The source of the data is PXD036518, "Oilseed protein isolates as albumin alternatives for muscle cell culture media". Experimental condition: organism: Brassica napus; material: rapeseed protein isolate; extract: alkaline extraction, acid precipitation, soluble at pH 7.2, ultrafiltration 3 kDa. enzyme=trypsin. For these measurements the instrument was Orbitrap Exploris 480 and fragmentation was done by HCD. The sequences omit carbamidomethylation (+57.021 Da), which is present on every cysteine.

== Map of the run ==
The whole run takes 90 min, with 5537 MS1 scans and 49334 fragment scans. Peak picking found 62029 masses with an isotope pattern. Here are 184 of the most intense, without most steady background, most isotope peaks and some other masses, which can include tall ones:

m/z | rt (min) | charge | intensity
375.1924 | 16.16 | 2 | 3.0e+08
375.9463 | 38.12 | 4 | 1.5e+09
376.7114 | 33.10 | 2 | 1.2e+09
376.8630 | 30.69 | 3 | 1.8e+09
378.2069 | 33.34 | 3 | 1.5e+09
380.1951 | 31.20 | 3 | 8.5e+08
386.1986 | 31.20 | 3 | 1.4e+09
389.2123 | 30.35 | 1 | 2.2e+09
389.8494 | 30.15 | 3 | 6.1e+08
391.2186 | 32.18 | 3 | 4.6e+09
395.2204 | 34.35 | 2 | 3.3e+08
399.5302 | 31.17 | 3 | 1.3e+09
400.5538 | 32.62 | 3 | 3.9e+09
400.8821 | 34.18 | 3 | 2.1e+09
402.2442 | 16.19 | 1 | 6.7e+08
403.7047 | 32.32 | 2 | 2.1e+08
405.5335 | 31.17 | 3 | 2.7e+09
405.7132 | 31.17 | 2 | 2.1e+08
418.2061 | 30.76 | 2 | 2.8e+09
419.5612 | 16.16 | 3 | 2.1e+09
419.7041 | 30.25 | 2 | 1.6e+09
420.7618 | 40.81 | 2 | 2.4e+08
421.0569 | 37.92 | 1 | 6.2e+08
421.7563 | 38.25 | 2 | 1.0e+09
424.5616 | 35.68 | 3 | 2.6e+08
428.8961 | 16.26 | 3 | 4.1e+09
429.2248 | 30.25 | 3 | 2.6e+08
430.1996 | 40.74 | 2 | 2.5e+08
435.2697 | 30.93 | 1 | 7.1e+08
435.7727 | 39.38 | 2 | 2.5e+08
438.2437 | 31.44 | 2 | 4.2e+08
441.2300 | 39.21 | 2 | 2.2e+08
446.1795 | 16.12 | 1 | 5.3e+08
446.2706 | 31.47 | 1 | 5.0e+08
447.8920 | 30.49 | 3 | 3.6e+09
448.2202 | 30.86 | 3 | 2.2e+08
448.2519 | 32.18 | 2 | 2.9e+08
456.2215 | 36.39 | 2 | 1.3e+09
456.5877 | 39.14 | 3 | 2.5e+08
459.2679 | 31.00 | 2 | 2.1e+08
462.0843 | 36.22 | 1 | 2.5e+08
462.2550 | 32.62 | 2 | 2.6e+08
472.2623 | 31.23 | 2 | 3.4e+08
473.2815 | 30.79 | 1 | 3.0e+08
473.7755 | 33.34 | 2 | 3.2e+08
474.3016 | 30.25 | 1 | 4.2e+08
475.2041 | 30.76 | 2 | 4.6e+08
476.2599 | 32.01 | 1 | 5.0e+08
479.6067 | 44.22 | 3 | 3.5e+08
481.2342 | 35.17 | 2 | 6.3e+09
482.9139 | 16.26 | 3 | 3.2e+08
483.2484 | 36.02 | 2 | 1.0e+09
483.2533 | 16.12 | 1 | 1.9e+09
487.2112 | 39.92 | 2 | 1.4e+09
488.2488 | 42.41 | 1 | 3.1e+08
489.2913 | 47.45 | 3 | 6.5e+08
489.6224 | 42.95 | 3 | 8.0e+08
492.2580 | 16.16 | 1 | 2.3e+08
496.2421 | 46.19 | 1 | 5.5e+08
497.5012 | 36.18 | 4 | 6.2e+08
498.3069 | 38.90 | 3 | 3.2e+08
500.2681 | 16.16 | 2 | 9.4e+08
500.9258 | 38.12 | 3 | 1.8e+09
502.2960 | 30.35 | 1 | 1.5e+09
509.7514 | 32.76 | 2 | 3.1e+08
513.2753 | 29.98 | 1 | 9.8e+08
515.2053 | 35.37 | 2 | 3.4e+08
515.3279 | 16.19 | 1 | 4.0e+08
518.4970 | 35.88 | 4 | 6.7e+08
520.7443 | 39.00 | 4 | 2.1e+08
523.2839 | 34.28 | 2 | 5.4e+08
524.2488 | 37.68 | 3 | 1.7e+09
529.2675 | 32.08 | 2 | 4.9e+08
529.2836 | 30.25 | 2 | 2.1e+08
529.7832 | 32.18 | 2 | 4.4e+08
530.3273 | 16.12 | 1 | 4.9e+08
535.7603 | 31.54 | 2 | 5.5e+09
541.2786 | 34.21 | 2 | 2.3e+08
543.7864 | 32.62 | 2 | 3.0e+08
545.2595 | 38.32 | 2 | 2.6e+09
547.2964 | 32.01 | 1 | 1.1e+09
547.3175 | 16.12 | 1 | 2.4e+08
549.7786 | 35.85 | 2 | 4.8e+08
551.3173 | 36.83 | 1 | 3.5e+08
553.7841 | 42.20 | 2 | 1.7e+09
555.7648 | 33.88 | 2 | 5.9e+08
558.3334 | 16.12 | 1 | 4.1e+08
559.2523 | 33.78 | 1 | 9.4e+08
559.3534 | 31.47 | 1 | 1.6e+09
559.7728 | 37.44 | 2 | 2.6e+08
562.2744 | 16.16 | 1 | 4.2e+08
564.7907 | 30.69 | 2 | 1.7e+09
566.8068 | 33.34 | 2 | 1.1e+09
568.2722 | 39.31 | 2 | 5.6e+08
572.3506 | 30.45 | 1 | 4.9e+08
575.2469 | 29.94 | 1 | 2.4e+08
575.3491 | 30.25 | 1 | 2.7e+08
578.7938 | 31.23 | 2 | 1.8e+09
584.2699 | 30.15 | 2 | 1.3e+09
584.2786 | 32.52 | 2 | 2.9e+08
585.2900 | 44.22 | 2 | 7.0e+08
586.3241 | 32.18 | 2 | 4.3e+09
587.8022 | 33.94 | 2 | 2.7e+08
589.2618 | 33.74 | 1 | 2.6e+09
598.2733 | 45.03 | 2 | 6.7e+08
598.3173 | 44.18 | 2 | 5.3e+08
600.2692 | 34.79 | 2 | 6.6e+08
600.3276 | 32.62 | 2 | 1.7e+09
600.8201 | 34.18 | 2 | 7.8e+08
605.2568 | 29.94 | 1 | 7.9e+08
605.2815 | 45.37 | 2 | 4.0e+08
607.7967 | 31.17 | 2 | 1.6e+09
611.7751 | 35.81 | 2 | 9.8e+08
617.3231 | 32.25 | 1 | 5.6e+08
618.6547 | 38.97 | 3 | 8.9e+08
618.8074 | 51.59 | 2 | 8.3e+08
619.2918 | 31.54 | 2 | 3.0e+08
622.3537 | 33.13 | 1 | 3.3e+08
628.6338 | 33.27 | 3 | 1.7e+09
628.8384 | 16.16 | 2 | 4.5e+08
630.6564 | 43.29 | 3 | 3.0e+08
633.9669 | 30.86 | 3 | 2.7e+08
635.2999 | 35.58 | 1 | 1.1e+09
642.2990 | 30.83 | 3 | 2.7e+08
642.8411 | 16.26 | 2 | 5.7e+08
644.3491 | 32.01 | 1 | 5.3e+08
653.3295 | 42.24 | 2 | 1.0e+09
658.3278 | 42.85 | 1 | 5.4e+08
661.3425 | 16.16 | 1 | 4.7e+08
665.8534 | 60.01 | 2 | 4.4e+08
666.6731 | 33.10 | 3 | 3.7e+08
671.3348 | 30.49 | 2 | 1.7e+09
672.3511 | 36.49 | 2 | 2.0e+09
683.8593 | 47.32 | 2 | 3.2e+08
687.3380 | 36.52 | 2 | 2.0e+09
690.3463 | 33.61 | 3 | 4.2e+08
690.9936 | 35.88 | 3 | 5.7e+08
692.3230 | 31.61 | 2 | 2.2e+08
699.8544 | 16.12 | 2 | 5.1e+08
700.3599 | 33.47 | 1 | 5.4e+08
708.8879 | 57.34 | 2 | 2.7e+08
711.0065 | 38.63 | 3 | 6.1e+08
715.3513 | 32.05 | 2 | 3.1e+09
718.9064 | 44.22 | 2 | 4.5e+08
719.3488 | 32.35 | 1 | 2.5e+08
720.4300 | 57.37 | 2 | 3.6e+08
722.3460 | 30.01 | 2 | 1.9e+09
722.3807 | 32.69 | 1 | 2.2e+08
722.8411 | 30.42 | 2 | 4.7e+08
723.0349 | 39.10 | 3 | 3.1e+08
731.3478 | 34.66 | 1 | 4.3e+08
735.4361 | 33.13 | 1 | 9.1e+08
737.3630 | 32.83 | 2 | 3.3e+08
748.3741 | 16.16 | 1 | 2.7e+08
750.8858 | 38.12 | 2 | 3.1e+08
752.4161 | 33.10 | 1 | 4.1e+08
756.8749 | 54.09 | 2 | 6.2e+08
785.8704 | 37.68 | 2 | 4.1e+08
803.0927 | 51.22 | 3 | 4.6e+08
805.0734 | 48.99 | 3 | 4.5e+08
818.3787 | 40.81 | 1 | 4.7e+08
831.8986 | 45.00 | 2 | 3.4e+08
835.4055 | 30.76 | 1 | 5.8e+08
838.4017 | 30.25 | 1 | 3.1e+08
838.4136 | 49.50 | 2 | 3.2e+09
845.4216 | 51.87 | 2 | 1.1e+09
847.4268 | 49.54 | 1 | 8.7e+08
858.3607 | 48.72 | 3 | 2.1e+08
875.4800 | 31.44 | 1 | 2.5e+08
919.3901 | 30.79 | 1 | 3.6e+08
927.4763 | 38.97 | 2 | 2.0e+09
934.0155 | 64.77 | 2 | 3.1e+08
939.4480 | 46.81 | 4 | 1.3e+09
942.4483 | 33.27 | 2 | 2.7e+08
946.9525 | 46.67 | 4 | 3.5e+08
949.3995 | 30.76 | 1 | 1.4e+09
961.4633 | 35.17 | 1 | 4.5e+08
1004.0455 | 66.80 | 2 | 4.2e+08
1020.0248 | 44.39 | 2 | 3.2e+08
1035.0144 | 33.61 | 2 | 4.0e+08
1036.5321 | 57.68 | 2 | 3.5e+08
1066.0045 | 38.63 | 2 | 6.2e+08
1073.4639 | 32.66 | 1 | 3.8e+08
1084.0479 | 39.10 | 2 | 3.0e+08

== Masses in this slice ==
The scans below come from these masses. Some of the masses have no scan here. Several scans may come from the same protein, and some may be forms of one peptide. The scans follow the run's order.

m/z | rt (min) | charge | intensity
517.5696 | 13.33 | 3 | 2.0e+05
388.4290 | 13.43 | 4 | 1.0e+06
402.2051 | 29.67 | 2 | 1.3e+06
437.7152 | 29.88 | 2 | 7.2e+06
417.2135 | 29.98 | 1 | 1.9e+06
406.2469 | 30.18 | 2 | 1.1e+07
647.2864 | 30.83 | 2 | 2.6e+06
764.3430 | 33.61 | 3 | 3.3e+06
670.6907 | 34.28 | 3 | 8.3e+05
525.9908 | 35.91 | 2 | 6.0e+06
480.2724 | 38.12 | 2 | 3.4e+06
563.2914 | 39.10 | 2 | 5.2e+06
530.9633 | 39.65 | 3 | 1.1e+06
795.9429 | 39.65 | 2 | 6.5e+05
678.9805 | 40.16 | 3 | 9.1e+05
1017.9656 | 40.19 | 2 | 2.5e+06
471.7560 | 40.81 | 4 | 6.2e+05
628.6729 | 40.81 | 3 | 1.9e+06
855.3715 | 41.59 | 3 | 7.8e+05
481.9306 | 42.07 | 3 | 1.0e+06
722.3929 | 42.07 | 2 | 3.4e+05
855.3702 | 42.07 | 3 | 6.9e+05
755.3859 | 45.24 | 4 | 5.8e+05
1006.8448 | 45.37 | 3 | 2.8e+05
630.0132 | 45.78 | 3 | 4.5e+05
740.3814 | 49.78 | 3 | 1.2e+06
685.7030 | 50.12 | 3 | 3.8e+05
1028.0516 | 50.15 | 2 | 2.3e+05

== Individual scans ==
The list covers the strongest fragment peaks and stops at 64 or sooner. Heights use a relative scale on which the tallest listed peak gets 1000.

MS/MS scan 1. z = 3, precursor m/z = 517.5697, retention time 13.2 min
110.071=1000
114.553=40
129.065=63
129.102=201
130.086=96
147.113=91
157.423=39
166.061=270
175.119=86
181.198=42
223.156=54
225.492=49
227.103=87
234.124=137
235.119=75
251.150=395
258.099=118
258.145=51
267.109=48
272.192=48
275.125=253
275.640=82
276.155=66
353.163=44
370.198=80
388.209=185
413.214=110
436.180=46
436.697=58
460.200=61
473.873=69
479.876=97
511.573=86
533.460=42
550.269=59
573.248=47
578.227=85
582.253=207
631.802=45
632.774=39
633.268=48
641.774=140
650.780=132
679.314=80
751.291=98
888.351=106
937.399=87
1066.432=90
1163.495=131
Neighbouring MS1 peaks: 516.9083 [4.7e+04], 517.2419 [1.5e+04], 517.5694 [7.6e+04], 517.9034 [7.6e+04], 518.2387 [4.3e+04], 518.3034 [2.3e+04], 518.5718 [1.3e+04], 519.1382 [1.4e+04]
Labelled peaks:
ion	m/z
y1	147.113
y2	276.155
y3	413.214
y4	550.269
y4^2	275.640
y5	679.314
y7	937.399
y9	1163.495
y9^2	582.253
y10^2	650.780
y11^3	479.876
b2	251.150
b3	388.209
b7^2	436.697
y1-H2O	129.102
y1-NH3	130.086
y2-H2O	258.145
y7-H2O^2	460.200
y9-H2O^2	573.248
y10-H2O^2	641.774
b3-H2O	370.198
a2	223.156
internal PE	227.103
internal HP	235.119
internal EH	267.109
internal HH	275.125
internal PEEEEH	751.291
imm. H	110.071
Potential peptides:
1) IHHPEEEEHHEK	confident
From: a variant or close relative of Low-temperature-induced 65 kDa protein (HID58_009440, A0ABQ8DSM5)

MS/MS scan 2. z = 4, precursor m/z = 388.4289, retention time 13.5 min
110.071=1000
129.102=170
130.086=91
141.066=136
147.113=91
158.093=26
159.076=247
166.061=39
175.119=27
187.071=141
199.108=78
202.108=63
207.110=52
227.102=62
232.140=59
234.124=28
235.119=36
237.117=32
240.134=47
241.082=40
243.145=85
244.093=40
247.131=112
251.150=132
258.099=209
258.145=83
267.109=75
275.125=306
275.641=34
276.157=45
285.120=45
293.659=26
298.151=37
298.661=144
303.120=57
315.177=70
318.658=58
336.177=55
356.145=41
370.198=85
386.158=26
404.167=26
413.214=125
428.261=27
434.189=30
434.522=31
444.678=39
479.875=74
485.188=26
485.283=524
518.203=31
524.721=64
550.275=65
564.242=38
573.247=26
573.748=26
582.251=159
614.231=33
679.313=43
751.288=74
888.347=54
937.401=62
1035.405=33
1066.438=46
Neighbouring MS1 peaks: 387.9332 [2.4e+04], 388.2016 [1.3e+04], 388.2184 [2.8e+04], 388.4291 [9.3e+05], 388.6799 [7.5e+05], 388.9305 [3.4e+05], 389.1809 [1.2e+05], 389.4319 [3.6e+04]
Same neutral mass as scan 1, at another charge and at about the same time. Recurring here: scan 1's y2, y3, y4, y4^2, y5, y7, y9^2 and y11^3.
Labelled peaks:
ion	m/z
y1	147.113
y2	276.157
y3	413.214
y3^2	207.110
y4	550.275
y4^2	275.641
y5	679.313
y7	937.401
y8	1066.438
y9^2	582.251
y10^3	434.189
y11^3	479.875
b2	251.150
y1-H2O	129.102
y1-NH3	130.086
y2-H2O	258.145
y8-H2O^2	524.721
y9-H2O^2	573.247
b3-H2O	370.198
internal PEE	356.145
internal EHH-H2O	386.158
internal EHH	404.167
internal PEEE	485.188
internal PEEEE	614.231
internal PEEEEH	751.288
imm. H	110.071
y10^3+i	434.522
y9-H2O^2+i	573.748
Potential peptides:
1) IHHPEEEEHHEK	confident
From: a variant or close relative of Low-temperature-induced 65 kDa protein (HID58_009440, A0ABQ8DSM5)

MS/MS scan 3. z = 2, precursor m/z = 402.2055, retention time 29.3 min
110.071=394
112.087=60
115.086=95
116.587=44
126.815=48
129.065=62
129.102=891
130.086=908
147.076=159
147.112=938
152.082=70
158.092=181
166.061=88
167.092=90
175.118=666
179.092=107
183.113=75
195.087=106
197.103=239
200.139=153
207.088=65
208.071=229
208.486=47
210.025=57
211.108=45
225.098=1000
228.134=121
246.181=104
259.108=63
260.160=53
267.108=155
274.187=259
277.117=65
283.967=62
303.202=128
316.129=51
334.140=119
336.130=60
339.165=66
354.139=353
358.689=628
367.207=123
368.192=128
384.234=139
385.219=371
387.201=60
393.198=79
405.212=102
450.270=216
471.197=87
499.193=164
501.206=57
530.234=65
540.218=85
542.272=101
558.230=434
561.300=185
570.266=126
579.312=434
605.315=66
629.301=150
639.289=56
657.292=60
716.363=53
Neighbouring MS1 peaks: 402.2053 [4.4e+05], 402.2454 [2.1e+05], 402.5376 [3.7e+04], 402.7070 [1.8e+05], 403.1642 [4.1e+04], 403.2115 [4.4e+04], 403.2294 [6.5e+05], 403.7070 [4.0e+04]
Labelled peaks:
ion	m/z
y1	147.112
y2	246.181
y3	303.202
y4	450.270
y5	579.312
y6^2	358.689
b2	225.098
b3	354.139
b4	501.206
b5	558.230
b6	657.292
y1-H2O	129.102
y1-NH3	130.086
y5-H2O	561.300
b2-H2O	207.088
b3-H2O	336.130
b5-H2O	540.218
b6-H2O	639.289
a2	197.103
a5	530.234
a6	629.301
precursor-H2O^2	393.198
internal EF-H2O	259.108
internal HE	267.108
internal EF	277.117
internal EFG-H2O	316.129
internal EFG	334.140
internal HEFG	471.197
imm. H	110.071
Potential peptides:
1) SHEFGVK	confident
From: Low-temperature-induced 65 kDa protein (HID58_009440, A0ABQ8DSM5)

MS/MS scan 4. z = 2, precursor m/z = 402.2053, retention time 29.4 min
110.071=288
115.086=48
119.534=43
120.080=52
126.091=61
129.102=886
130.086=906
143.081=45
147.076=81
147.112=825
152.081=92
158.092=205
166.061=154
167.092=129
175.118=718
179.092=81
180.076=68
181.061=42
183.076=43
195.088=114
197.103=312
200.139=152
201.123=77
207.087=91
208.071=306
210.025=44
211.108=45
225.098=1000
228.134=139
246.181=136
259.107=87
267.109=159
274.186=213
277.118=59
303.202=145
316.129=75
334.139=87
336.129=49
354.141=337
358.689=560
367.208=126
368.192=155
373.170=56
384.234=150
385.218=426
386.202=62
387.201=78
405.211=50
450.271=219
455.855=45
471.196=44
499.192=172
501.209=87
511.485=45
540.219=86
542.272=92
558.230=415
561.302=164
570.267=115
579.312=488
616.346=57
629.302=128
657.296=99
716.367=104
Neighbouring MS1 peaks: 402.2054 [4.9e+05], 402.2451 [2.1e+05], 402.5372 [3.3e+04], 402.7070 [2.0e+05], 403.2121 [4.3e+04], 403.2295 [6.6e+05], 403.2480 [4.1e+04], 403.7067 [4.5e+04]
Same precursor as scan 3 and at about the same time. The peaks in common include scan 3's b5, b6, y1, y2, y3, y4, y5 and y6^2.
Labelled peaks:
ion	m/z
y1	147.112
y2	246.181
y3	303.202
y4	450.271
y5	579.312
y6	716.367
y6^2	358.689
b2	225.098
b3	354.141
b4	501.209
b5	558.230
b6	657.296
y1-H2O	129.102
y1-NH3	130.086
y5-H2O	561.302
b2-H2O	207.087
b3-H2O	336.129
b5-H2O	540.219
a2	197.103
a6	629.302
internal EF-H2O	259.107
internal HE	267.109
internal EF	277.118
internal EFG-H2O	316.129
internal EFG	334.139
internal HEFG	471.196
imm. H	110.071
imm. F	120.080
Potential peptides:
1) SHEFGVK	confident
From: Low-temperature-induced 65 kDa protein (HID58_009440, A0ABQ8DSM5)

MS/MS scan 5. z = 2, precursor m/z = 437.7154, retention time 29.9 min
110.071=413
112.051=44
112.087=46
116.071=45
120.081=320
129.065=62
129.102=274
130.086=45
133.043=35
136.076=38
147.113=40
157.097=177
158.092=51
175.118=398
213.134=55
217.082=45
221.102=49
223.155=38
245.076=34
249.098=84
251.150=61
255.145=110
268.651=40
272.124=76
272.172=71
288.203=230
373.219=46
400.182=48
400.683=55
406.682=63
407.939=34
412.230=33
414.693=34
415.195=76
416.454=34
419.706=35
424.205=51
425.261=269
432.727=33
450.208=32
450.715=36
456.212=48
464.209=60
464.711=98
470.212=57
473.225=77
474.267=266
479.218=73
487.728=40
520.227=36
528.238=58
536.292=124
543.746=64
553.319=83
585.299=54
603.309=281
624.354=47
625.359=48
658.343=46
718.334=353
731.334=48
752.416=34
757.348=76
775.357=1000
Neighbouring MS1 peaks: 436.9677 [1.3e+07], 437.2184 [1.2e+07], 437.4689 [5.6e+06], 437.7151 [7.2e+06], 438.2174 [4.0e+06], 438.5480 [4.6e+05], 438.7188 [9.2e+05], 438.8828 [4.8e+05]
Labelled peaks:
ion	m/z
y1	175.118
y2	272.172
y3	373.219
y4	474.267
y5	603.309
y6	718.334
y7	775.357
b2	157.097
b3	272.124
y1-NH3	158.092
y2-NH3	255.145
y5-H2O	585.299
y7-H2O	757.348
a2	129.102
internal DE-CO	217.082
internal DE	245.076
imm. R-NH3	112.087
Potential peptides:
1) VGDETTPR	confident
From: Low-temperature-induced 65 kDa protein (HID58_009440, A0ABQ8DSM5)

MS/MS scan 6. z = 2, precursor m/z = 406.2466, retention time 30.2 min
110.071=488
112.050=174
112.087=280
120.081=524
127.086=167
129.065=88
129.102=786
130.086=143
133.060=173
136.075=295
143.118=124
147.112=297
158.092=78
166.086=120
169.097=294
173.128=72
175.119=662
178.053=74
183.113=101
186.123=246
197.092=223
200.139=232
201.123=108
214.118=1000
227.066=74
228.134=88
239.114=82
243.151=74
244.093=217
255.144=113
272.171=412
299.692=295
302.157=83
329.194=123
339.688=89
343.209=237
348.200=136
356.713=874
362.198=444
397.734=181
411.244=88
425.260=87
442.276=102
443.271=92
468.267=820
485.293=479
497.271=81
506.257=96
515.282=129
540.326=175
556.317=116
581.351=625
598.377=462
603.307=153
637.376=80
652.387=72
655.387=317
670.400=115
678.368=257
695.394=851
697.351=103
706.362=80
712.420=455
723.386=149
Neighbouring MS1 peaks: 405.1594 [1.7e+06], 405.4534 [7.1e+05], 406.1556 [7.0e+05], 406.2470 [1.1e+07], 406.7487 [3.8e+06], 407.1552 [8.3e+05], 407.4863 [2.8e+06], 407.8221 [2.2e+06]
Labelled peaks:
ion	m/z
y1	175.119
y2	272.171
y4	485.293
y4^2	243.151
y5	598.377
y5^2	299.692
y6	712.420
y6^2	356.713
b2	214.118
b5	540.326
b6	637.376
y1-NH3	158.092
y2-NH3	255.144
y3-NH3	411.244
y4-NH3	468.267
y5-NH3	581.351
y6-NH3	695.394
y6-NH3^2	348.200
b2-NH3	197.092
a2	186.123
precursor-NH3^2	397.734
internal NI-CO	200.139
internal NI	228.134
imm. R-NH3	112.087
Potential peptides:
1) VNIGRPR	leaning
From: Low-temperature-induced 65 kDa protein (HID58_009440, A0ABQ8DSM5), if the peptide is right

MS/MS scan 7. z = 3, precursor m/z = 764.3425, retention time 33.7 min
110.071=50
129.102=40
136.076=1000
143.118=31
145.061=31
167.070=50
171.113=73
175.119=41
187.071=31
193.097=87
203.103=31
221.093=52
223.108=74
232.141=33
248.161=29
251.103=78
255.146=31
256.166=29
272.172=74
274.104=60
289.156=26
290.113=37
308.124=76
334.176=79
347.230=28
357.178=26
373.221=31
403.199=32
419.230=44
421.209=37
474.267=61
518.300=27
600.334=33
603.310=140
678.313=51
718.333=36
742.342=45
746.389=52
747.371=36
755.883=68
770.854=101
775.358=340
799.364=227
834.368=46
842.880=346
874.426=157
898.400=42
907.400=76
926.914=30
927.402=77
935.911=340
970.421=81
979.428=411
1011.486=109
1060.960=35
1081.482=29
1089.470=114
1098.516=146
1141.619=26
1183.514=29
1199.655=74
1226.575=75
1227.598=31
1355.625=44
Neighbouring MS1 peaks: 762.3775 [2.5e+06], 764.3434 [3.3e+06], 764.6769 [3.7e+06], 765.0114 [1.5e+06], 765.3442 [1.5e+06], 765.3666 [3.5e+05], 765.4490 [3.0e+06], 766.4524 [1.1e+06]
Compared with scan 5, the neutral mass is about 1416.59 Da heavier. Recurring here: that scan's y1, y2, y3, y4, y5, y6 and y7.
Labelled peaks:
ion	m/z
y1	175.119
y2	272.172
y3	373.221
y4	474.267
y5	603.310
y6	718.333
y7	775.358
y8	874.426
y9	1011.486
y10	1098.516
y11	1226.575
y12	1355.625
y12^2	678.313
y13^2	742.342
y14^2	770.854
y15^2	799.364
y16^2	842.880
y17^2	907.400
y18^2	935.911
y19^2	979.428
y20^2	1060.960
y21^2	1089.470
b2	171.113
b3	334.176
b4	421.209
y2-NH3	255.146
y10-NH3	1081.482
y16-NH3^2	834.368
y17-H2O^2	898.400
y18-H2O^2	926.914
y18-NH3^2	927.402
y19-H2O^2	970.421
b4-H2O	403.199
a2	143.118
internal SG	145.061
internal GE	187.071
internal GY-CO	193.097
internal TT	203.103
internal GY	221.093
internal YS-CO	223.108
internal YS	251.103
internal SGE	274.104
internal GYS-H2O	290.113
internal GYS	308.124
imm. H	110.071
imm. Y	136.076
Potential peptides:
1) LGYSGESGGQEQSHVGDETTPR	confident
From: Low-temperature-induced 65 kDa protein (HID58_009440, A0ABQ8DSM5)

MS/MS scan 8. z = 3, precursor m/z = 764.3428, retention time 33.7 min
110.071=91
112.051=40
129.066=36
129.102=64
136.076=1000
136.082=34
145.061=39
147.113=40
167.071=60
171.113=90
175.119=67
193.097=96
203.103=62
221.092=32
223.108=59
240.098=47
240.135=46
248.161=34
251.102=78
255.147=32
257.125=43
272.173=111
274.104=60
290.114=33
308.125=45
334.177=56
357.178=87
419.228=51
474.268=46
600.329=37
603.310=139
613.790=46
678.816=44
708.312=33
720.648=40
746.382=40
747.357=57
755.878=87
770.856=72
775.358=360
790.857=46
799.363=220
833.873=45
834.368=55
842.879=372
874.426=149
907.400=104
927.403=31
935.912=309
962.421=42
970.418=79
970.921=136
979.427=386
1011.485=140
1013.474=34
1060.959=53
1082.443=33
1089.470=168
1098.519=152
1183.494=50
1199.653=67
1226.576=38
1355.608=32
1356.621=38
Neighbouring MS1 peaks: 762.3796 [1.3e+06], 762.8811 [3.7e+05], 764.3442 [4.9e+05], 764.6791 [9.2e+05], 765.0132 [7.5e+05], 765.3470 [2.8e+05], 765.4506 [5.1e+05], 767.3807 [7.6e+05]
Same precursor as scan 7 and at about the same time. Shared peaks include scan 7's y14^2, y15^2, y16^2, y17^2, y18^2, y19^2, y20^2 and y21^2.
Labelled peaks:
ion	m/z
y1	175.119
y2	272.173
y4	474.268
y5	603.310
y7	775.358
y8	874.426
y9	1011.485
y10	1098.519
y11	1226.576
y11^2	613.790
y12	1355.608
y14^2	770.856
y15^2	799.363
y16^2	842.879
y17^2	907.400
y18^2	935.912
y19^2	979.427
y20^2	1060.959
y21^2	1089.470
b2	171.113
b3	334.177
y2-NH3	255.147
y15-NH3^2	790.857
y16-H2O^2	833.873
y16-NH3^2	834.368
y18-NH3^2	927.403
y19-H2O^2	970.418
y19-NH3^2	970.921
internal SG	145.061
internal GY-CO	193.097
internal TT	203.103
internal GY	221.092
internal YS-CO	223.108
internal YS	251.102
internal SGE	274.104
internal GYS-H2O	290.114
internal GYS	308.125
imm. H	110.071
imm. Y	136.076
y12+i	1356.621
Potential peptides:
1) LGYSGESGGQEQSHVGDETTPR	confident
From: Low-temperature-induced 65 kDa protein (HID58_009440, A0ABQ8DSM5)

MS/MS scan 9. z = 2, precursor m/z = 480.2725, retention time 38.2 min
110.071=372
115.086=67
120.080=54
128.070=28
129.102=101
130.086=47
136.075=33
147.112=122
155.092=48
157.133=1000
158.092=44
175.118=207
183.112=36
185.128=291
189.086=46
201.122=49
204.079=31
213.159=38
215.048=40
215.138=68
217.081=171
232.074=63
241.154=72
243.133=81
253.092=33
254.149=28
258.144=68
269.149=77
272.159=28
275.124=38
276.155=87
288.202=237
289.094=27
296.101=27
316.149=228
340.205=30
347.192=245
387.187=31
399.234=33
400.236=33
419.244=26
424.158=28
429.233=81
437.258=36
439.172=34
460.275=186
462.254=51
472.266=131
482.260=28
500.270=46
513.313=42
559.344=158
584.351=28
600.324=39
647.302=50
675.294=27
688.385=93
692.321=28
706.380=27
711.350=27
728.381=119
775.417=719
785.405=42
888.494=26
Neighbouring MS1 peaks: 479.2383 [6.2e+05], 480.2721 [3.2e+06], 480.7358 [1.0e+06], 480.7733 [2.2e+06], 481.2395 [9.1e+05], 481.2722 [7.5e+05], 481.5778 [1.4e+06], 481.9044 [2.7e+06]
Labelled peaks:
ion	m/z
y1	147.112
y2	276.155
y3	347.192
y4	460.275
y5	559.344
y6	688.385
y7	775.417
y8	888.494
b2	185.128
b3	272.159
b5	500.270
y1-H2O	129.102
y1-NH3	130.086
y2-H2O	258.144
b3-H2O	254.149
b5-H2O	482.260
a2	157.133
internal LS-H2O	183.112
internal SE-CO	189.086
internal LS	201.122
internal VI	213.159
internal SE	217.081
internal SEV	316.149
internal LSEV	429.233
Potential peptides:
1) ALSEVIAEK	confident
From: Low-temperature-induced 65 kDa protein (HID58_009440, A0ABQ8DSM5)

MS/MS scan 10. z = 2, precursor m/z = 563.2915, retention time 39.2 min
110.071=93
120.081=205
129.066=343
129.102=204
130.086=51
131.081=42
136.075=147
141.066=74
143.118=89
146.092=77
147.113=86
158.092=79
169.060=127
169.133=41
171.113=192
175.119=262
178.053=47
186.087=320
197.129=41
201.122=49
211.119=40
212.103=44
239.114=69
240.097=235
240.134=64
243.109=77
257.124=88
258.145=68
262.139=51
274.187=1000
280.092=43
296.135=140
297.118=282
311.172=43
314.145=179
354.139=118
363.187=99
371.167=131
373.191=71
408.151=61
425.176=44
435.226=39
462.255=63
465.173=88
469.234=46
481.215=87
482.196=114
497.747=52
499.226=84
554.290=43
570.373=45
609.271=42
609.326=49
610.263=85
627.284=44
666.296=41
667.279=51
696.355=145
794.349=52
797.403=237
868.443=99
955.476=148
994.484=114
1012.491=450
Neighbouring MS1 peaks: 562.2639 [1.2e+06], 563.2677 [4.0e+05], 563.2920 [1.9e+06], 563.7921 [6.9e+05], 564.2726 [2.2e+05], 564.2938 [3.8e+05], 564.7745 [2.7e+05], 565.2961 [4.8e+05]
Labelled peaks:
ion	m/z
y1	147.113
y2	262.139
y3	363.187
y4	462.255
y5	609.326
y6	696.355
y7	797.403
y8	868.443
y9	955.476
y10	1012.491
b2	171.113
b3	258.145
y1-H2O	129.102
y1-NH3	130.086
y9-H2O^2	469.234
y10-H2O	994.484
y10-H2O^2	497.747
b3-H2O	240.134
b4-H2O	311.172
a2	143.118
precursor-H2O^2	554.290
internal TSFV	435.226
imm. F	120.081
Potential peptides:
1) IGSATSFVTDK	confident
From: a variant or close relative of Low-temperature-induced 65 kDa protein (HID58_009440, A0ABQ8DSM5)

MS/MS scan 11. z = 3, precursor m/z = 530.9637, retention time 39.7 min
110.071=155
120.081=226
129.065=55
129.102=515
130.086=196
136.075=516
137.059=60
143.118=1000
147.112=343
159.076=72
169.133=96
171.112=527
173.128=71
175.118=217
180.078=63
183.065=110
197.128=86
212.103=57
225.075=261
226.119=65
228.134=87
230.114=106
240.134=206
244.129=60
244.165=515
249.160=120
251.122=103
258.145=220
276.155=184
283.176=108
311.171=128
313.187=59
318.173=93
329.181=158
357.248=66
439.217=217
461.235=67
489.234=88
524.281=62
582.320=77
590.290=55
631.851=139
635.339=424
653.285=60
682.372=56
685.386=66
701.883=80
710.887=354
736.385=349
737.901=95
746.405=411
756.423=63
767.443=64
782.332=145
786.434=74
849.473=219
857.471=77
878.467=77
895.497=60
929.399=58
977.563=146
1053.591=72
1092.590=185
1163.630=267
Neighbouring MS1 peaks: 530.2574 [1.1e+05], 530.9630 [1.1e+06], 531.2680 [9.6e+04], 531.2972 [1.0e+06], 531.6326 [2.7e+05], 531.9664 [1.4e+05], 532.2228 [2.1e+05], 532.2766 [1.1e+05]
Labelled peaks:
ion	m/z
y1	147.112
y2	276.155
y3	439.217
y5	635.339
y5^2	318.173
y6	736.385
y7	849.473
y8	977.563
y9	1092.590
y10	1163.630
y10^2	582.320
y11^2	631.851
y12^2	682.372
y13^2	710.887
y14^2	746.405
b2	171.112
b3	228.134
b4	329.181
b11	1053.591
y1-H2O	129.102
y1-NH3	130.086
y2-H2O	258.145
y13-H2O^2	701.883
b4-H2O	311.171
a2	143.118
internal AG	129.065
internal GT	159.076
internal PV-CO	169.133
internal PV	197.128
internal AGT-H2O	212.103
internal AGT	230.114
internal DK	244.129
internal TPVY	461.235
internal PVYE	489.234
imm. Y	136.075
Potential peptides:
1) VAGTVADKLTPVYEK	confident
From: Low-temperature-induced 65 kDa protein (HID58_009440, A0ABQ8DSM5)

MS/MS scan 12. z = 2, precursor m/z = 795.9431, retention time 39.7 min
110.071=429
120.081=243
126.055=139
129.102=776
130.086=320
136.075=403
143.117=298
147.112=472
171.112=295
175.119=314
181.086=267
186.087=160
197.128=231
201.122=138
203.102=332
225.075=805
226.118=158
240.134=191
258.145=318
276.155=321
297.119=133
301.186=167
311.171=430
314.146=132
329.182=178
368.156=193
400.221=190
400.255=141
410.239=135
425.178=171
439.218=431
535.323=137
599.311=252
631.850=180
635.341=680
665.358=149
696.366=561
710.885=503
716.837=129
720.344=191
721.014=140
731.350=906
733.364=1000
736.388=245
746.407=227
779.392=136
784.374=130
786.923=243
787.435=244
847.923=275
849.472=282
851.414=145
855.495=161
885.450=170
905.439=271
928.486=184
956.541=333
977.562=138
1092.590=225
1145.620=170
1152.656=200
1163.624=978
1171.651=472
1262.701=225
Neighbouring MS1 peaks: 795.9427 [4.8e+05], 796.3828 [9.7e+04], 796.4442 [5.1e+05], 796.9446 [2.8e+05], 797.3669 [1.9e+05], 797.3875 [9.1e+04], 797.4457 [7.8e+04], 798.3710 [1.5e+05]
The same neutral mass as scan 11, in a different charge state and at about the same time. Shared peaks include that scan's y6, y7, y8, y9, y10, y11^2, y13^2 and y14^2.
Labelled peaks:
ion	m/z
y1	147.112
y2	276.155
y3	439.218
y5	635.341
y6	736.388
y7	849.472
y8	977.562
y9	1092.590
y10	1163.624
y11	1262.701
y11^2	631.850
y13^2	710.885
y14^2	746.407
b2	171.112
b4	329.182
b9	855.495
b10	956.541
b12	1152.656
y1-H2O	129.102
y1-NH3	130.086
y2-H2O	258.145
y10-H2O	1145.620
b4-H2O	311.171
b5-H2O	410.239
a2	143.117
a4	301.186
precursor-H2O^2	786.923
precursor-NH3^2	787.435
internal PV	197.128
internal TV	201.122
imm. Y	136.075
Potential peptides:
1) VAGTVADKLTPVYEK	confident
From: Low-temperature-induced 65 kDa protein (HID58_009440, A0ABQ8DSM5)

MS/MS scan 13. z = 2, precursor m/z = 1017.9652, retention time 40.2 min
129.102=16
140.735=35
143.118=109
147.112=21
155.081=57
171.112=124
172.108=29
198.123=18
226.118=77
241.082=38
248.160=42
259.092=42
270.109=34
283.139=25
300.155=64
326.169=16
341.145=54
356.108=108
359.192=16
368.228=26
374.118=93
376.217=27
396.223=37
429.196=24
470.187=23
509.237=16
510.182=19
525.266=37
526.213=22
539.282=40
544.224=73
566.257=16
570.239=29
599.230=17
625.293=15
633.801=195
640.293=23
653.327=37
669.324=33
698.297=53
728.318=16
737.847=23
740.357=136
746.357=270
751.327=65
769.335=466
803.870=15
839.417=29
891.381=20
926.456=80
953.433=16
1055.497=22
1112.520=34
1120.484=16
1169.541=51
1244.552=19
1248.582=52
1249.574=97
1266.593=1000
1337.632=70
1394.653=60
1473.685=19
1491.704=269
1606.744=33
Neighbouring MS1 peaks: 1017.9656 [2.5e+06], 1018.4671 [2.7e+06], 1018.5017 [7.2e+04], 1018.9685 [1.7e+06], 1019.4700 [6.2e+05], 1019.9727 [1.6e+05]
Labelled peaks:
ion	m/z
y1	147.112
y2	248.160
y3	376.217
y4	539.282
y5	653.327
y6	740.357
y7	839.417
y8	926.456
y9	1055.497
y10	1112.520
y11	1169.541
y12	1266.593
y12^2	633.801
y13	1337.632
y13^2	669.324
y14	1394.653
y15	1491.704
y15^2	746.357
y16	1606.744
y16^2	803.870
b2	171.112
b3	300.155
b4	429.196
b5	544.224
b7	698.297
b8	769.335
y1-H2O	129.102
y3-NH3	359.192
y12-H2O	1248.582
y12-NH3	1249.574
y12-NH3^2	625.293
y15-H2O	1473.685
y15-NH3^2	737.847
b5-H2O	526.213
b8-H2O	751.327
a2	143.118
internal PG	155.081
internal PGA	226.118
internal EE-H2O	241.082
internal EE	259.092
internal DPG	270.109
internal GAPG	283.139
internal DPGA	341.145
internal EED-H2O	356.108
internal EED	374.118
Potential peptides:
1) GLEEDPGAPGGESVSNYQTK	confident
From: Low-temperature-induced 65 kDa protein (HID58_009440, A0ABQ8DSM5)

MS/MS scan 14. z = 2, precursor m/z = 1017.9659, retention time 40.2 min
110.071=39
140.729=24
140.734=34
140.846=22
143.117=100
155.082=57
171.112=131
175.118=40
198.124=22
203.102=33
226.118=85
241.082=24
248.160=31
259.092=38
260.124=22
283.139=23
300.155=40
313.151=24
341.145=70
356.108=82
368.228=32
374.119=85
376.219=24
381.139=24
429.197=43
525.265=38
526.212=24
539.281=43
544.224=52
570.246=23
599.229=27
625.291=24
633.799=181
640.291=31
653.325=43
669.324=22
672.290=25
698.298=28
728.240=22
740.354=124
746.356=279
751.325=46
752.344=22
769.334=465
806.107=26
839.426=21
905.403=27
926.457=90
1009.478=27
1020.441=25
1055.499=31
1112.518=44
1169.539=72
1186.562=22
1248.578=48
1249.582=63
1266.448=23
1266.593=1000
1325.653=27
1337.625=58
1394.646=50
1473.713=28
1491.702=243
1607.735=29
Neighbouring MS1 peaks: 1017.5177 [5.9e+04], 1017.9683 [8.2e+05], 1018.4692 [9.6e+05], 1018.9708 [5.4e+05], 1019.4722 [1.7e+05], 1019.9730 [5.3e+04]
The same precursor as scan 13 and at about the same time. Shared peaks include that scan's y11, y12, y12^2, y13, y13^2, y14, y15 and y15^2.
Labelled peaks:
ion	m/z
y2	248.160
y3	376.219
y4	539.281
y5	653.325
y6	740.354
y7	839.426
y8	926.457
y9	1055.499
y10	1112.518
y11	1169.539
y12	1266.593
y12^2	633.799
y13	1337.625
y13^2	669.324
y14	1394.646
y15	1491.702
y15^2	746.356
b2	171.112
b3	300.155
b4	429.197
b5	544.224
b7	698.298
b8	769.334
y12-H2O	1248.578
y12-NH3^2	625.291
b5-H2O	526.212
b8-H2O	751.325
b10-H2O	905.403
a2	143.117
internal PG	155.082
internal PGA	226.118
internal EE-H2O	241.082
internal EE	259.092
internal GAPG	283.139
internal DPGA	341.145
internal EED-H2O	356.108
internal EED	374.119
y12-H2O+i	1249.582
Potential peptides:
1) GLEEDPGAPGGESVSNYQTK	confident
From: Low-temperature-induced 65 kDa protein (HID58_009440, A0ABQ8DSM5)

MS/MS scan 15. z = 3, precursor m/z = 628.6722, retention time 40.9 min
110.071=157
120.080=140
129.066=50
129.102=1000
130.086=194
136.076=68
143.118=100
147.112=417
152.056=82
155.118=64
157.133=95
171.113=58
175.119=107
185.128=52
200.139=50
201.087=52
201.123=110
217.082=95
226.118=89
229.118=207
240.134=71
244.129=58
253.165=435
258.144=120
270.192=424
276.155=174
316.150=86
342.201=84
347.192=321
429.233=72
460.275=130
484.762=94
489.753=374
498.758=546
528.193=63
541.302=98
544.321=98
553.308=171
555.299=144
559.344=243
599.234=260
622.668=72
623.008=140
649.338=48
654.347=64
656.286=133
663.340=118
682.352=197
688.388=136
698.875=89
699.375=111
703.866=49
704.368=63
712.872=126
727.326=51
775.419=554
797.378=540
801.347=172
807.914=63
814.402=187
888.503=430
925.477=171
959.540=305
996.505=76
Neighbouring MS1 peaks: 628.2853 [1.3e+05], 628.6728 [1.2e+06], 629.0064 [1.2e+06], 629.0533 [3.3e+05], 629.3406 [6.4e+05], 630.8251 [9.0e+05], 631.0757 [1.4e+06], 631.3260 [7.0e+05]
Relative to scan 9, the neutral mass is about 924.46 Da heavier. Shared peaks include that scan's y1, y2, y3, y4, y5, y6, y7 and y8.
Labelled peaks:
ion	m/z
y1	147.112
y2	276.155
y3	347.192
y4	460.275
y5	559.344
y6	688.388
y7	775.419
y8	888.503
y9	959.540
y10^2	544.321
y15^2	807.914
b2	270.192
b5	553.308
b6	682.352
b7	797.378
b8	925.477
b9	996.505
b9^2	498.758
b10^2	555.299
b12^2	663.340
b13^2	712.872
y1-H2O	129.102
y1-NH3	130.086
y2-H2O	258.144
b2-NH3	253.165
b3-H2O^2	175.119
b9-H2O^2	489.753
b13-H2O^2	703.866
precursor-H2O^3	622.668
internal AL-CO	157.133
internal AL	185.128
internal KA	200.139
internal AE	201.087
internal LS	201.123
internal SE	217.082
internal EV	229.118
internal DK	244.129
internal SEV	316.150
internal EVI	342.201
internal LSEV	429.233
internal PGEED	528.193
internal PGEEDK	656.286
precursor-H2O^3+i	623.008
b13-H2O^2+i	704.368
Potential peptides:
1) LRPGEEDKALSEVIAEK	confident
From: Low-temperature-induced 65 kDa protein (HID58_009440, A0ABQ8DSM5)

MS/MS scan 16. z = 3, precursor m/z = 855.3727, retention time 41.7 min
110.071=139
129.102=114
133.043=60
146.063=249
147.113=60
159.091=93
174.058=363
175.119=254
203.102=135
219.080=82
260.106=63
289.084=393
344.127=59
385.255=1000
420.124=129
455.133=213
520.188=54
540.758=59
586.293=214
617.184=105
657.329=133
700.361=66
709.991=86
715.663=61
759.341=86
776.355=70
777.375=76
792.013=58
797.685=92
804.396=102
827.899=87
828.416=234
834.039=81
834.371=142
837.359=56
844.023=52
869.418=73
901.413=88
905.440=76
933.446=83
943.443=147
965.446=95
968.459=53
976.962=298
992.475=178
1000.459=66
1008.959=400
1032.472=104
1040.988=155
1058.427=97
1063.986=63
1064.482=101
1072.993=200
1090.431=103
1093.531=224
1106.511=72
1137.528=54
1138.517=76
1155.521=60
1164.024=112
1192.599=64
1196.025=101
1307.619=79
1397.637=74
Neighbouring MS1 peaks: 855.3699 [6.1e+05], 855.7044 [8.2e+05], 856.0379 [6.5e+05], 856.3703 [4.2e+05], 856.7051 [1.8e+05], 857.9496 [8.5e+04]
Labelled peaks:
ion	m/z
y1	175.119
y3	385.255
y6	700.361
y7	828.416
y8	943.443
y9^2	540.758
y10	1137.528
y12	1397.637
y13^2	777.375
y14^2	827.899
y15^2	901.413
y16^2	965.446
y17^2	1008.959
y18^2	1072.993
y18^3	715.663
y19^2	1138.517
y19^3	759.341
y20^2	1196.025
y20^3	797.685
b1	174.058
b2	289.084
b3	420.124
b18^2	1090.431
y15-CH4SO^2	869.418
y16-CH4SO^2	933.446
y17-CH4SO^2	976.962
y18-CH4SO^2	1040.988
y18-H2O^2	1063.986
y18-NH3^2	1064.482
y19-CH4SO^2	1106.511
y20-CH4SO^2	1164.024
a1	146.063
precursor-CH4SO^3	834.039
internal MQ	260.106
imm. H	110.071
precursor-CH4SO^3+i	834.371
Potential peptides:
1) [+42.0106]-MDMQSQM[+15.9949]TRPYGHDQAEDPIR	confident
From: Low-temperature-induced 65 kDa protein (HID58_009440, A0ABQ8DSM5)

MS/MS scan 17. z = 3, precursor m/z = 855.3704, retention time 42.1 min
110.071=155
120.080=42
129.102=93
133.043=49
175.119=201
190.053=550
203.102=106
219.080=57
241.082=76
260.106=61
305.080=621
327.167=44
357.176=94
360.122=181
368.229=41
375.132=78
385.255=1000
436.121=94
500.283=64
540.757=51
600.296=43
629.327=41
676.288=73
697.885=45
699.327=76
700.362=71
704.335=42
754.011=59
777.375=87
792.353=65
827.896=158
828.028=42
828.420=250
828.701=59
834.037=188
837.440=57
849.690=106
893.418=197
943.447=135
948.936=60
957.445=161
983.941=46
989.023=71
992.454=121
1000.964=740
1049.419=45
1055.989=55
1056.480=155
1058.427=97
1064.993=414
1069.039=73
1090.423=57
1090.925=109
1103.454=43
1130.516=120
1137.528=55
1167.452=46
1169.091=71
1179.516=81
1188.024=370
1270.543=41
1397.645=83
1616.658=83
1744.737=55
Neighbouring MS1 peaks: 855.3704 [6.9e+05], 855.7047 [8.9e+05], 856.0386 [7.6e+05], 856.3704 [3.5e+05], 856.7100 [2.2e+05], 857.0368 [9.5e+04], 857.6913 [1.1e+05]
The same precursor as scan 16 and at about the same time. A modification may sit on another residue here, which would move the fragments between the two sites. The peaks in common include that scan's y6, y7, y8, y9^2, y10, y12, y13^2 and y14^2.
Labelled peaks:
ion	m/z
y1	175.119
y3	385.255
y4	500.283
y5	629.327
y6	700.362
y7	828.420
y8	943.447
y9^2	540.757
y10	1137.528
y12	1397.645
y12^2	699.327
y13^2	777.375
y14^2	827.896
y15^2	893.418
y16^2	957.445
y17^2	1000.964
y18^2	1064.993
y19^2	1130.516
y19^3	754.011
y20^2	1188.024
y20^3	792.353
b1	190.053
b2	305.080
b3	436.121
b9	1167.452
b18^2	1090.423
y3-NH3	368.229
y16-NH3^2	948.936
y17-NH3^2	992.454
y18-H2O^2	1055.989
y18-NH3^2	1056.480
y20-NH3^2	1179.516
b2-CH4SO	241.082
b9-CH4SO	1103.454
precursor-CH4SO^3	834.037
precursor-NH3^3	849.690
internal MQ	260.106
internal DMQ	375.132
imm. H	110.071
b18^2+i	1090.925
Potential peptides:
1) [+42.0106]-M[+15.9949]DMQSQMTRPYGHDQAEDPIR	confident
From: Low-temperature-induced 65 kDa protein (HID58_009440, A0ABQ8DSM5)

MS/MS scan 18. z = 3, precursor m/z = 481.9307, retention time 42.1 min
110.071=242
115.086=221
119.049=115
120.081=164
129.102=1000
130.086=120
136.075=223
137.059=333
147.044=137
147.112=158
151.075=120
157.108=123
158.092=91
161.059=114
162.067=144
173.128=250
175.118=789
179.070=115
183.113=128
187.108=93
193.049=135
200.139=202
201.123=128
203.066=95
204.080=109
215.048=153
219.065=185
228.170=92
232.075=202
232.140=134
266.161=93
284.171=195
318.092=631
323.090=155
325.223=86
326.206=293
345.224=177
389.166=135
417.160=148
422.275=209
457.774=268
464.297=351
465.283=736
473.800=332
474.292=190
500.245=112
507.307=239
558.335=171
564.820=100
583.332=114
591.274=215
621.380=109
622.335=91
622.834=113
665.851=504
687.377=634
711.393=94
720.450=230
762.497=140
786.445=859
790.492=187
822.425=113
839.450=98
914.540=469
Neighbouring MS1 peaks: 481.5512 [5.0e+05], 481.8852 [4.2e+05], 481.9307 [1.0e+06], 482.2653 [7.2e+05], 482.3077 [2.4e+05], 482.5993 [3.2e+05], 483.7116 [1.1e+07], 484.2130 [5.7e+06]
Labelled peaks:
ion	m/z
y1	175.118
y2	232.140
y3	345.224
y5	558.335
y6	687.377
y7	786.445
y8	914.540
y8^2	457.774
y9^2	507.307
y10^2	564.820
y11^2	622.335
y12^2	665.851
b2	201.123
y1-H2O	157.108
y1-NH3	158.092
b2-H2O	183.113
a2	173.128
internal SDD	318.092
internal SDDV	417.160
y11^2+i	622.834
Potential peptides:
1) ISDDVKVENVLGR	confident
From: Low-temperature-induced 65 kDa protein (HID58_009440, A0ABQ8DSM5)

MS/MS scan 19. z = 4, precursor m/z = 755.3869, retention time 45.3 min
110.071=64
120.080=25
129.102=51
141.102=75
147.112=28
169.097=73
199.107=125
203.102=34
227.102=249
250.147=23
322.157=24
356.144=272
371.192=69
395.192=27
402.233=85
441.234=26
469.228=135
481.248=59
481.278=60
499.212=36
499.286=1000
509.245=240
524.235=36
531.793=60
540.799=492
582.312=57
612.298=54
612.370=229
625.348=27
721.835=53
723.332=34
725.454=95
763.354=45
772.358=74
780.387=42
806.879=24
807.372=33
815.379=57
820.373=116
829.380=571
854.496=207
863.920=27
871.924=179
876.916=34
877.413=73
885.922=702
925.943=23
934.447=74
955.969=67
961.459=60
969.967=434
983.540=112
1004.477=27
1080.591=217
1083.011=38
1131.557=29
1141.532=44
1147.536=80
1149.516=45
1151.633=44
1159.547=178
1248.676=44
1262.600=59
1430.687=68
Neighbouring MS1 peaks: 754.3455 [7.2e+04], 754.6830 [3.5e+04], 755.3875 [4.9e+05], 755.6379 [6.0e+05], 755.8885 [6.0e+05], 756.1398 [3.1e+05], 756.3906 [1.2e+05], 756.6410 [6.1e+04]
Labelled peaks:
ion	m/z
y1	147.112
y4	402.233
y5	499.286
y5^2	250.147
y6	612.370
y7	725.454
y8	854.496
y9	983.540
y10	1080.591
y10^2	540.799
y11	1151.633
y12	1248.676
b6	509.245
b12	1159.547
b15^2	721.835
b16^2	772.358
b17^2	829.380
b18^2	885.922
b19^2	934.447
b20^2	969.967
b22^2	1083.011
b23^2	1147.536
y1-H2O	129.102
y5-H2O	481.278
y10-H2O^2	531.793
b11-H2O	1004.477
b12-H2O	1141.532
b16-H2O^2	763.354
b17-H2O^2	820.373
b18-H2O^2	876.916
b18-NH3^2	877.413
b19-NH3^2	925.943
b20-NH3^2	961.459
a6	481.248
a12	1131.557
internal PA-CO	141.102
internal PA	169.097
internal PE-CO	199.107
internal PE	227.102
internal PEE	356.144
internal PAPE	395.192
internal PEEI	469.228
internal PGETN	499.212
internal PAPEE	524.235
internal PEEII	582.312
internal PGETNL	612.298
imm. H	110.071
Potential peptides:
1) GGVTGHPESLSHPGETNLPAPEEIIPPGTK	confident
From: Low-temperature-induced 65 kDa protein (HID58_009440, A0ABQ8DSM5)

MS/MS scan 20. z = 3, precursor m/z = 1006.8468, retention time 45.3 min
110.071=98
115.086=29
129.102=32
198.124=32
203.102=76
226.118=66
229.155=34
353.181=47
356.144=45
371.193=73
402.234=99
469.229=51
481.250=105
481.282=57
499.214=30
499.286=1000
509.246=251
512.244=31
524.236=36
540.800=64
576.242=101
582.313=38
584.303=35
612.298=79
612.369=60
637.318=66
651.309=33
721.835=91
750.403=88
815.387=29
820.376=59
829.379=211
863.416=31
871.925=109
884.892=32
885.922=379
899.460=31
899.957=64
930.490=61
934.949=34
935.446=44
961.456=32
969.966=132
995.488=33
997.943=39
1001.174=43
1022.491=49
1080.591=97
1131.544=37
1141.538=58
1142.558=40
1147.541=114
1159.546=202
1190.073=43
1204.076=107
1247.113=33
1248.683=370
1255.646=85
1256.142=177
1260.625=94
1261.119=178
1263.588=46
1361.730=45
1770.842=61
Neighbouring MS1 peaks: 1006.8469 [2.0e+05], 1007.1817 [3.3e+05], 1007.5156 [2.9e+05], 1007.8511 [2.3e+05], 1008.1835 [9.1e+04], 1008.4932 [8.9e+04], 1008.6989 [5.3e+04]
Same neutral mass as scan 19, at another charge and at about the same time. Recurring here: scan 19's b20^2, b23^2, y4, y5, y6, y10, y10^2 and y12.
Labelled peaks:
ion	m/z
y4	402.234
y5	499.286
y6	612.369
y10	1080.591
y10^2	540.800
y12	1248.683
y18^2	930.490
y24^2	1255.646
b6	509.246
b11	1022.491
b12	1159.546
b15^2	721.835
b17^2	829.379
b18	1770.842
b18^2	885.922
b20^2	969.966
b23^2	1147.541
b24^2	1204.076
b25^2	1260.625
y1-H2O	129.102
y5-H2O	481.282
b12-H2O	1141.538
b17-H2O^2	820.376
b20-NH3^2	961.456
a6	481.250
precursor-NH3^3	1001.174
internal PPGT	353.181
internal PEE	356.144
internal PEEI	469.229
internal PGETN	499.214
internal PAPEE	524.236
internal PEEII	582.313
internal PGETNL	612.298
internal PAPEEI	637.318
internal PESLSH	651.309
imm. H	110.071
y24^2+i	1256.142
b25^2+i	1261.119
Potential peptides:
1) GGVTGHPESLSHPGETNLPAPEEIIPPGTK	fairly confident
From: Low-temperature-induced 65 kDa protein (HID58_009440, A0ABQ8DSM5)

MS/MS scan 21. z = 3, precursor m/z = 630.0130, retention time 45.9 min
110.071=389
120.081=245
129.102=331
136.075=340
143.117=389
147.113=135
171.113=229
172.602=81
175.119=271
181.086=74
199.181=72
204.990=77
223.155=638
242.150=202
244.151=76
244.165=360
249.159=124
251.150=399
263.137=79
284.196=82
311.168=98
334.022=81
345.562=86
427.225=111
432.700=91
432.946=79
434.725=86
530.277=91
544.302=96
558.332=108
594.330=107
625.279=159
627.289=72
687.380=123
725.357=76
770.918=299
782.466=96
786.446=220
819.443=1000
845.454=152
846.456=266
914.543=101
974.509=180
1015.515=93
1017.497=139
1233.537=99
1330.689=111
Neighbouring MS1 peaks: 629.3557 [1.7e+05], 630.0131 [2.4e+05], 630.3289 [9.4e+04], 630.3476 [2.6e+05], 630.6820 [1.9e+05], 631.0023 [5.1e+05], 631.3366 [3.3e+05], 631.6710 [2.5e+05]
Against scan 18, the neutral mass is about 444.25 Da heavier. The peaks in common include scan 18's y1, y6, y7 and y8.
Labelled peaks:
ion	m/z
y1	175.119
y6	687.380
y7	786.446
y8	914.543
y14^2	770.918
y15^2	819.443
b2	251.150
b5	558.332
b9	974.509
b12	1330.689
a2	223.155
internal LG-CO	143.117
internal LG	171.113
internal PPISDD	625.279
imm. H	110.071
Potential peptides:
1) HLPPISDDVKVENVLGR	confident
From: Low-temperature-induced 65 kDa protein (HID58_009440, A0ABQ8DSM5)

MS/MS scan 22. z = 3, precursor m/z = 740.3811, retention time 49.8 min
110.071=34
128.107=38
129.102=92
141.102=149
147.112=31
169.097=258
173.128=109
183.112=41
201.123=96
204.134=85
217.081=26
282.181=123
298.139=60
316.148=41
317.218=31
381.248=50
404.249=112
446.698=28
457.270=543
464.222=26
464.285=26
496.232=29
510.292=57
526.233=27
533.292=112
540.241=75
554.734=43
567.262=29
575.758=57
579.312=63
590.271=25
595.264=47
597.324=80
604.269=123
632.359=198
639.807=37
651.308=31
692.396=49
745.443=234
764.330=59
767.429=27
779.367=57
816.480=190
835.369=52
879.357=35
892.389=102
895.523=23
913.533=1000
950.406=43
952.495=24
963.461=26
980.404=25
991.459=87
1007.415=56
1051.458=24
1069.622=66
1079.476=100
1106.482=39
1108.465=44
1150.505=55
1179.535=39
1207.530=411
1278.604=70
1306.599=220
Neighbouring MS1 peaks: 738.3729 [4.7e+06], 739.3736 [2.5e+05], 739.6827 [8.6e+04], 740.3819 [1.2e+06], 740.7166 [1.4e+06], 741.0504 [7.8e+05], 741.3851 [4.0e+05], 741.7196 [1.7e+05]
Labelled peaks:
ion	m/z
y1	147.112
y2	204.134
y3	317.218
y4	404.249
y5	533.292
y6	632.359
y7	745.443
y8	816.480
y9	913.533
y9^2	457.270
y11	1069.622
y20^2	952.495
b2	201.123
b3	316.148
b6	651.308
b7	779.367
b11	1079.476
b11^2	540.241
b12	1150.505
b12^2	575.758
b13	1207.530
b13^2	604.269
b14	1306.599
y1-H2O	129.102
y9-H2O	895.523
b2-H2O	183.112
b3-H2O	298.139
b13-H2O^2	595.264
a2	173.128
a13	1179.535
a14	1278.604
internal PA-CO	141.102
internal PA	169.097
internal TD	217.081
internal PAI	282.181
internal VPAI	381.248
internal PTHQ	464.222
internal PAIVE	510.292
internal PAIVES	597.324
imm. H	110.071
Potential peptides:
1) VTDPTHQGGGEAGVPAIVESLGK	confident
From: Low-temperature-induced 65 kDa protein (HID58_009440, A0ABQ8DSM5)

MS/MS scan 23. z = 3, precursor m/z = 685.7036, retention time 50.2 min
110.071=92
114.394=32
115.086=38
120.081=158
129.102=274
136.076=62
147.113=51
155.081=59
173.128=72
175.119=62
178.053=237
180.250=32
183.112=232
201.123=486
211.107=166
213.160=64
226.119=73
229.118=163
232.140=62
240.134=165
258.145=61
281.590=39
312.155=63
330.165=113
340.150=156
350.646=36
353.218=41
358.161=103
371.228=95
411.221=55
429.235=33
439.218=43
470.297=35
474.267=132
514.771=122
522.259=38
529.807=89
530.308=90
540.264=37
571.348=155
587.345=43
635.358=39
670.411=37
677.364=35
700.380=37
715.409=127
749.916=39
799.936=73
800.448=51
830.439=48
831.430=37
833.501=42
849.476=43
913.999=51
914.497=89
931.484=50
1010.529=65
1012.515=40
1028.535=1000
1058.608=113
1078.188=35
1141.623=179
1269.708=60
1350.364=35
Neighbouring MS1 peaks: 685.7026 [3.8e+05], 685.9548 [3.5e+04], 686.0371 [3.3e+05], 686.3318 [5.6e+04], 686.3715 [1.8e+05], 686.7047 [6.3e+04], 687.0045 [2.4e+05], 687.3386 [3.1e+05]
Labelled peaks:
ion	m/z
y1	175.119
y2	232.140
y4	474.267
y5	587.345
y6	715.409
y7	830.439
y8	931.484
y9	1028.535
y9^2	514.771
y10	1141.623
y11	1269.708
y11^2	635.358
y14^2	799.936
y15^2	849.476
y16^2	913.999
b2	229.118
b3	358.161
b2-H2O	211.107
b3-H2O	340.150
b4-H2O	439.218
b5-H2O	540.264
b9-NH3	1010.529
a2	201.123
a3	330.165
internal EK-H2O	240.134
internal EK	258.145
internal EKI-H2O	353.218
internal EKI	371.228
internal VEVT	429.235
internal VEKI	470.297
y16^2+i	914.497
Potential peptides:
1) EVEVTVEKIPTDQILEGR	confident
From: Low-temperature-induced 65 kDa protein (HID58_009440, A0ABQ8DSM5)

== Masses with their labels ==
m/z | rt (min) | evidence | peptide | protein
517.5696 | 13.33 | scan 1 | IHHPEEEEHHEK | a variant or close relative of Low-temperature-induced 65 kDa protein (A0ABQ8DSM5)
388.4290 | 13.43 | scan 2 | IHHPEEEEHHEK | a variant or close relative of Low-temperature-induced 65 kDa protein (A0ABQ8DSM5)
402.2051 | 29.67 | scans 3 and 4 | SHEFGVK | Low-temperature-induced 65 kDa protein (A0ABQ8DSM5)
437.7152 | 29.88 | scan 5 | VGDETTPR | Low-temperature-induced 65 kDa protein (A0ABQ8DSM5)
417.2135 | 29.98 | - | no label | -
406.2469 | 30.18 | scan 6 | VNIGRPR (uncertain) | Low-temperature-induced 65 kDa protein (A0ABQ8DSM5), if the peptide is right
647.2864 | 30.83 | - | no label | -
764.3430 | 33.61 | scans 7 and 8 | LGYSGESGGQEQSHVGDETTPR | Low-temperature-induced 65 kDa protein (A0ABQ8DSM5)
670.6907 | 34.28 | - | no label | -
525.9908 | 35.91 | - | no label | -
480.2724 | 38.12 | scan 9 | ALSEVIAEK | Low-temperature-induced 65 kDa protein (A0ABQ8DSM5)
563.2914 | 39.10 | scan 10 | IGSATSFVTDK | a variant or close relative of Low-temperature-induced 65 kDa protein (A0ABQ8DSM5)
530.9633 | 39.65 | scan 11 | VAGTVADKLTPVYEK | Low-temperature-induced 65 kDa protein (A0ABQ8DSM5)
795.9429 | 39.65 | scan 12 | VAGTVADKLTPVYEK | Low-temperature-induced 65 kDa protein (A0ABQ8DSM5)
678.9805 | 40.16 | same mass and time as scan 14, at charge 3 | GLEEDPGAPGGESVSNYQTK | Low-temperature-induced 65 kDa protein (A0ABQ8DSM5)
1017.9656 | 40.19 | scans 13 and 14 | GLEEDPGAPGGESVSNYQTK | Low-temperature-induced 65 kDa protein (A0ABQ8DSM5)
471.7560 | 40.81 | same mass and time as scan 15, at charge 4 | LRPGEEDKALSEVIAEK | Low-temperature-induced 65 kDa protein (A0ABQ8DSM5)
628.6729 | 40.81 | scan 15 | LRPGEEDKALSEVIAEK | Low-temperature-induced 65 kDa protein (A0ABQ8DSM5)
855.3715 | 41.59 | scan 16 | [+42.0106]-MDMQSQM[+15.9949]TRPYGHDQAEDPIR | Low-temperature-induced 65 kDa protein (A0ABQ8DSM5)
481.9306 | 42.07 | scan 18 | ISDDVKVENVLGR | Low-temperature-induced 65 kDa protein (A0ABQ8DSM5)
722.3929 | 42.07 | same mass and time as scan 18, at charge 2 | ISDDVKVENVLGR | Low-temperature-induced 65 kDa protein (A0ABQ8DSM5)
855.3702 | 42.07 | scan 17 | [+42.0106]-M[+15.9949]DMQSQMTRPYGHDQAEDPIR | Low-temperature-induced 65 kDa protein (A0ABQ8DSM5)
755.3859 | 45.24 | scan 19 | GGVTGHPESLSHPGETNLPAPEEIIPPGTK | Low-temperature-induced 65 kDa protein (A0ABQ8DSM5)
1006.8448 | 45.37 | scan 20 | GGVTGHPESLSHPGETNLPAPEEIIPPGTK | Low-temperature-induced 65 kDa protein (A0ABQ8DSM5)
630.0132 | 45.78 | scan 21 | HLPPISDDVKVENVLGR | Low-temperature-induced 65 kDa protein (A0ABQ8DSM5)
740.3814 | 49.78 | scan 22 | VTDPTHQGGGEAGVPAIVESLGK | Low-temperature-induced 65 kDa protein (A0ABQ8DSM5)
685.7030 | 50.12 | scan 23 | EVEVTVEKIPTDQILEGR | Low-temperature-induced 65 kDa protein (A0ABQ8DSM5)
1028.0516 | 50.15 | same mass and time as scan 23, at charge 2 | EVEVTVEKIPTDQILEGR | Low-temperature-induced 65 kDa protein (A0ABQ8DSM5)

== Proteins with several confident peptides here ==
- Scans 1, 2, 3, 4, 5, 7, 8, 9, 10, 11, 12, 13, 14, 15, 16, 17, 18, 19, 20, 21, 22 and 23: 15 peptides of Low-temperature-induced 65 kDa protein (HID58_009440, A0ABQ8DSM5) or of its close relatives. Scan 6 may belong here too.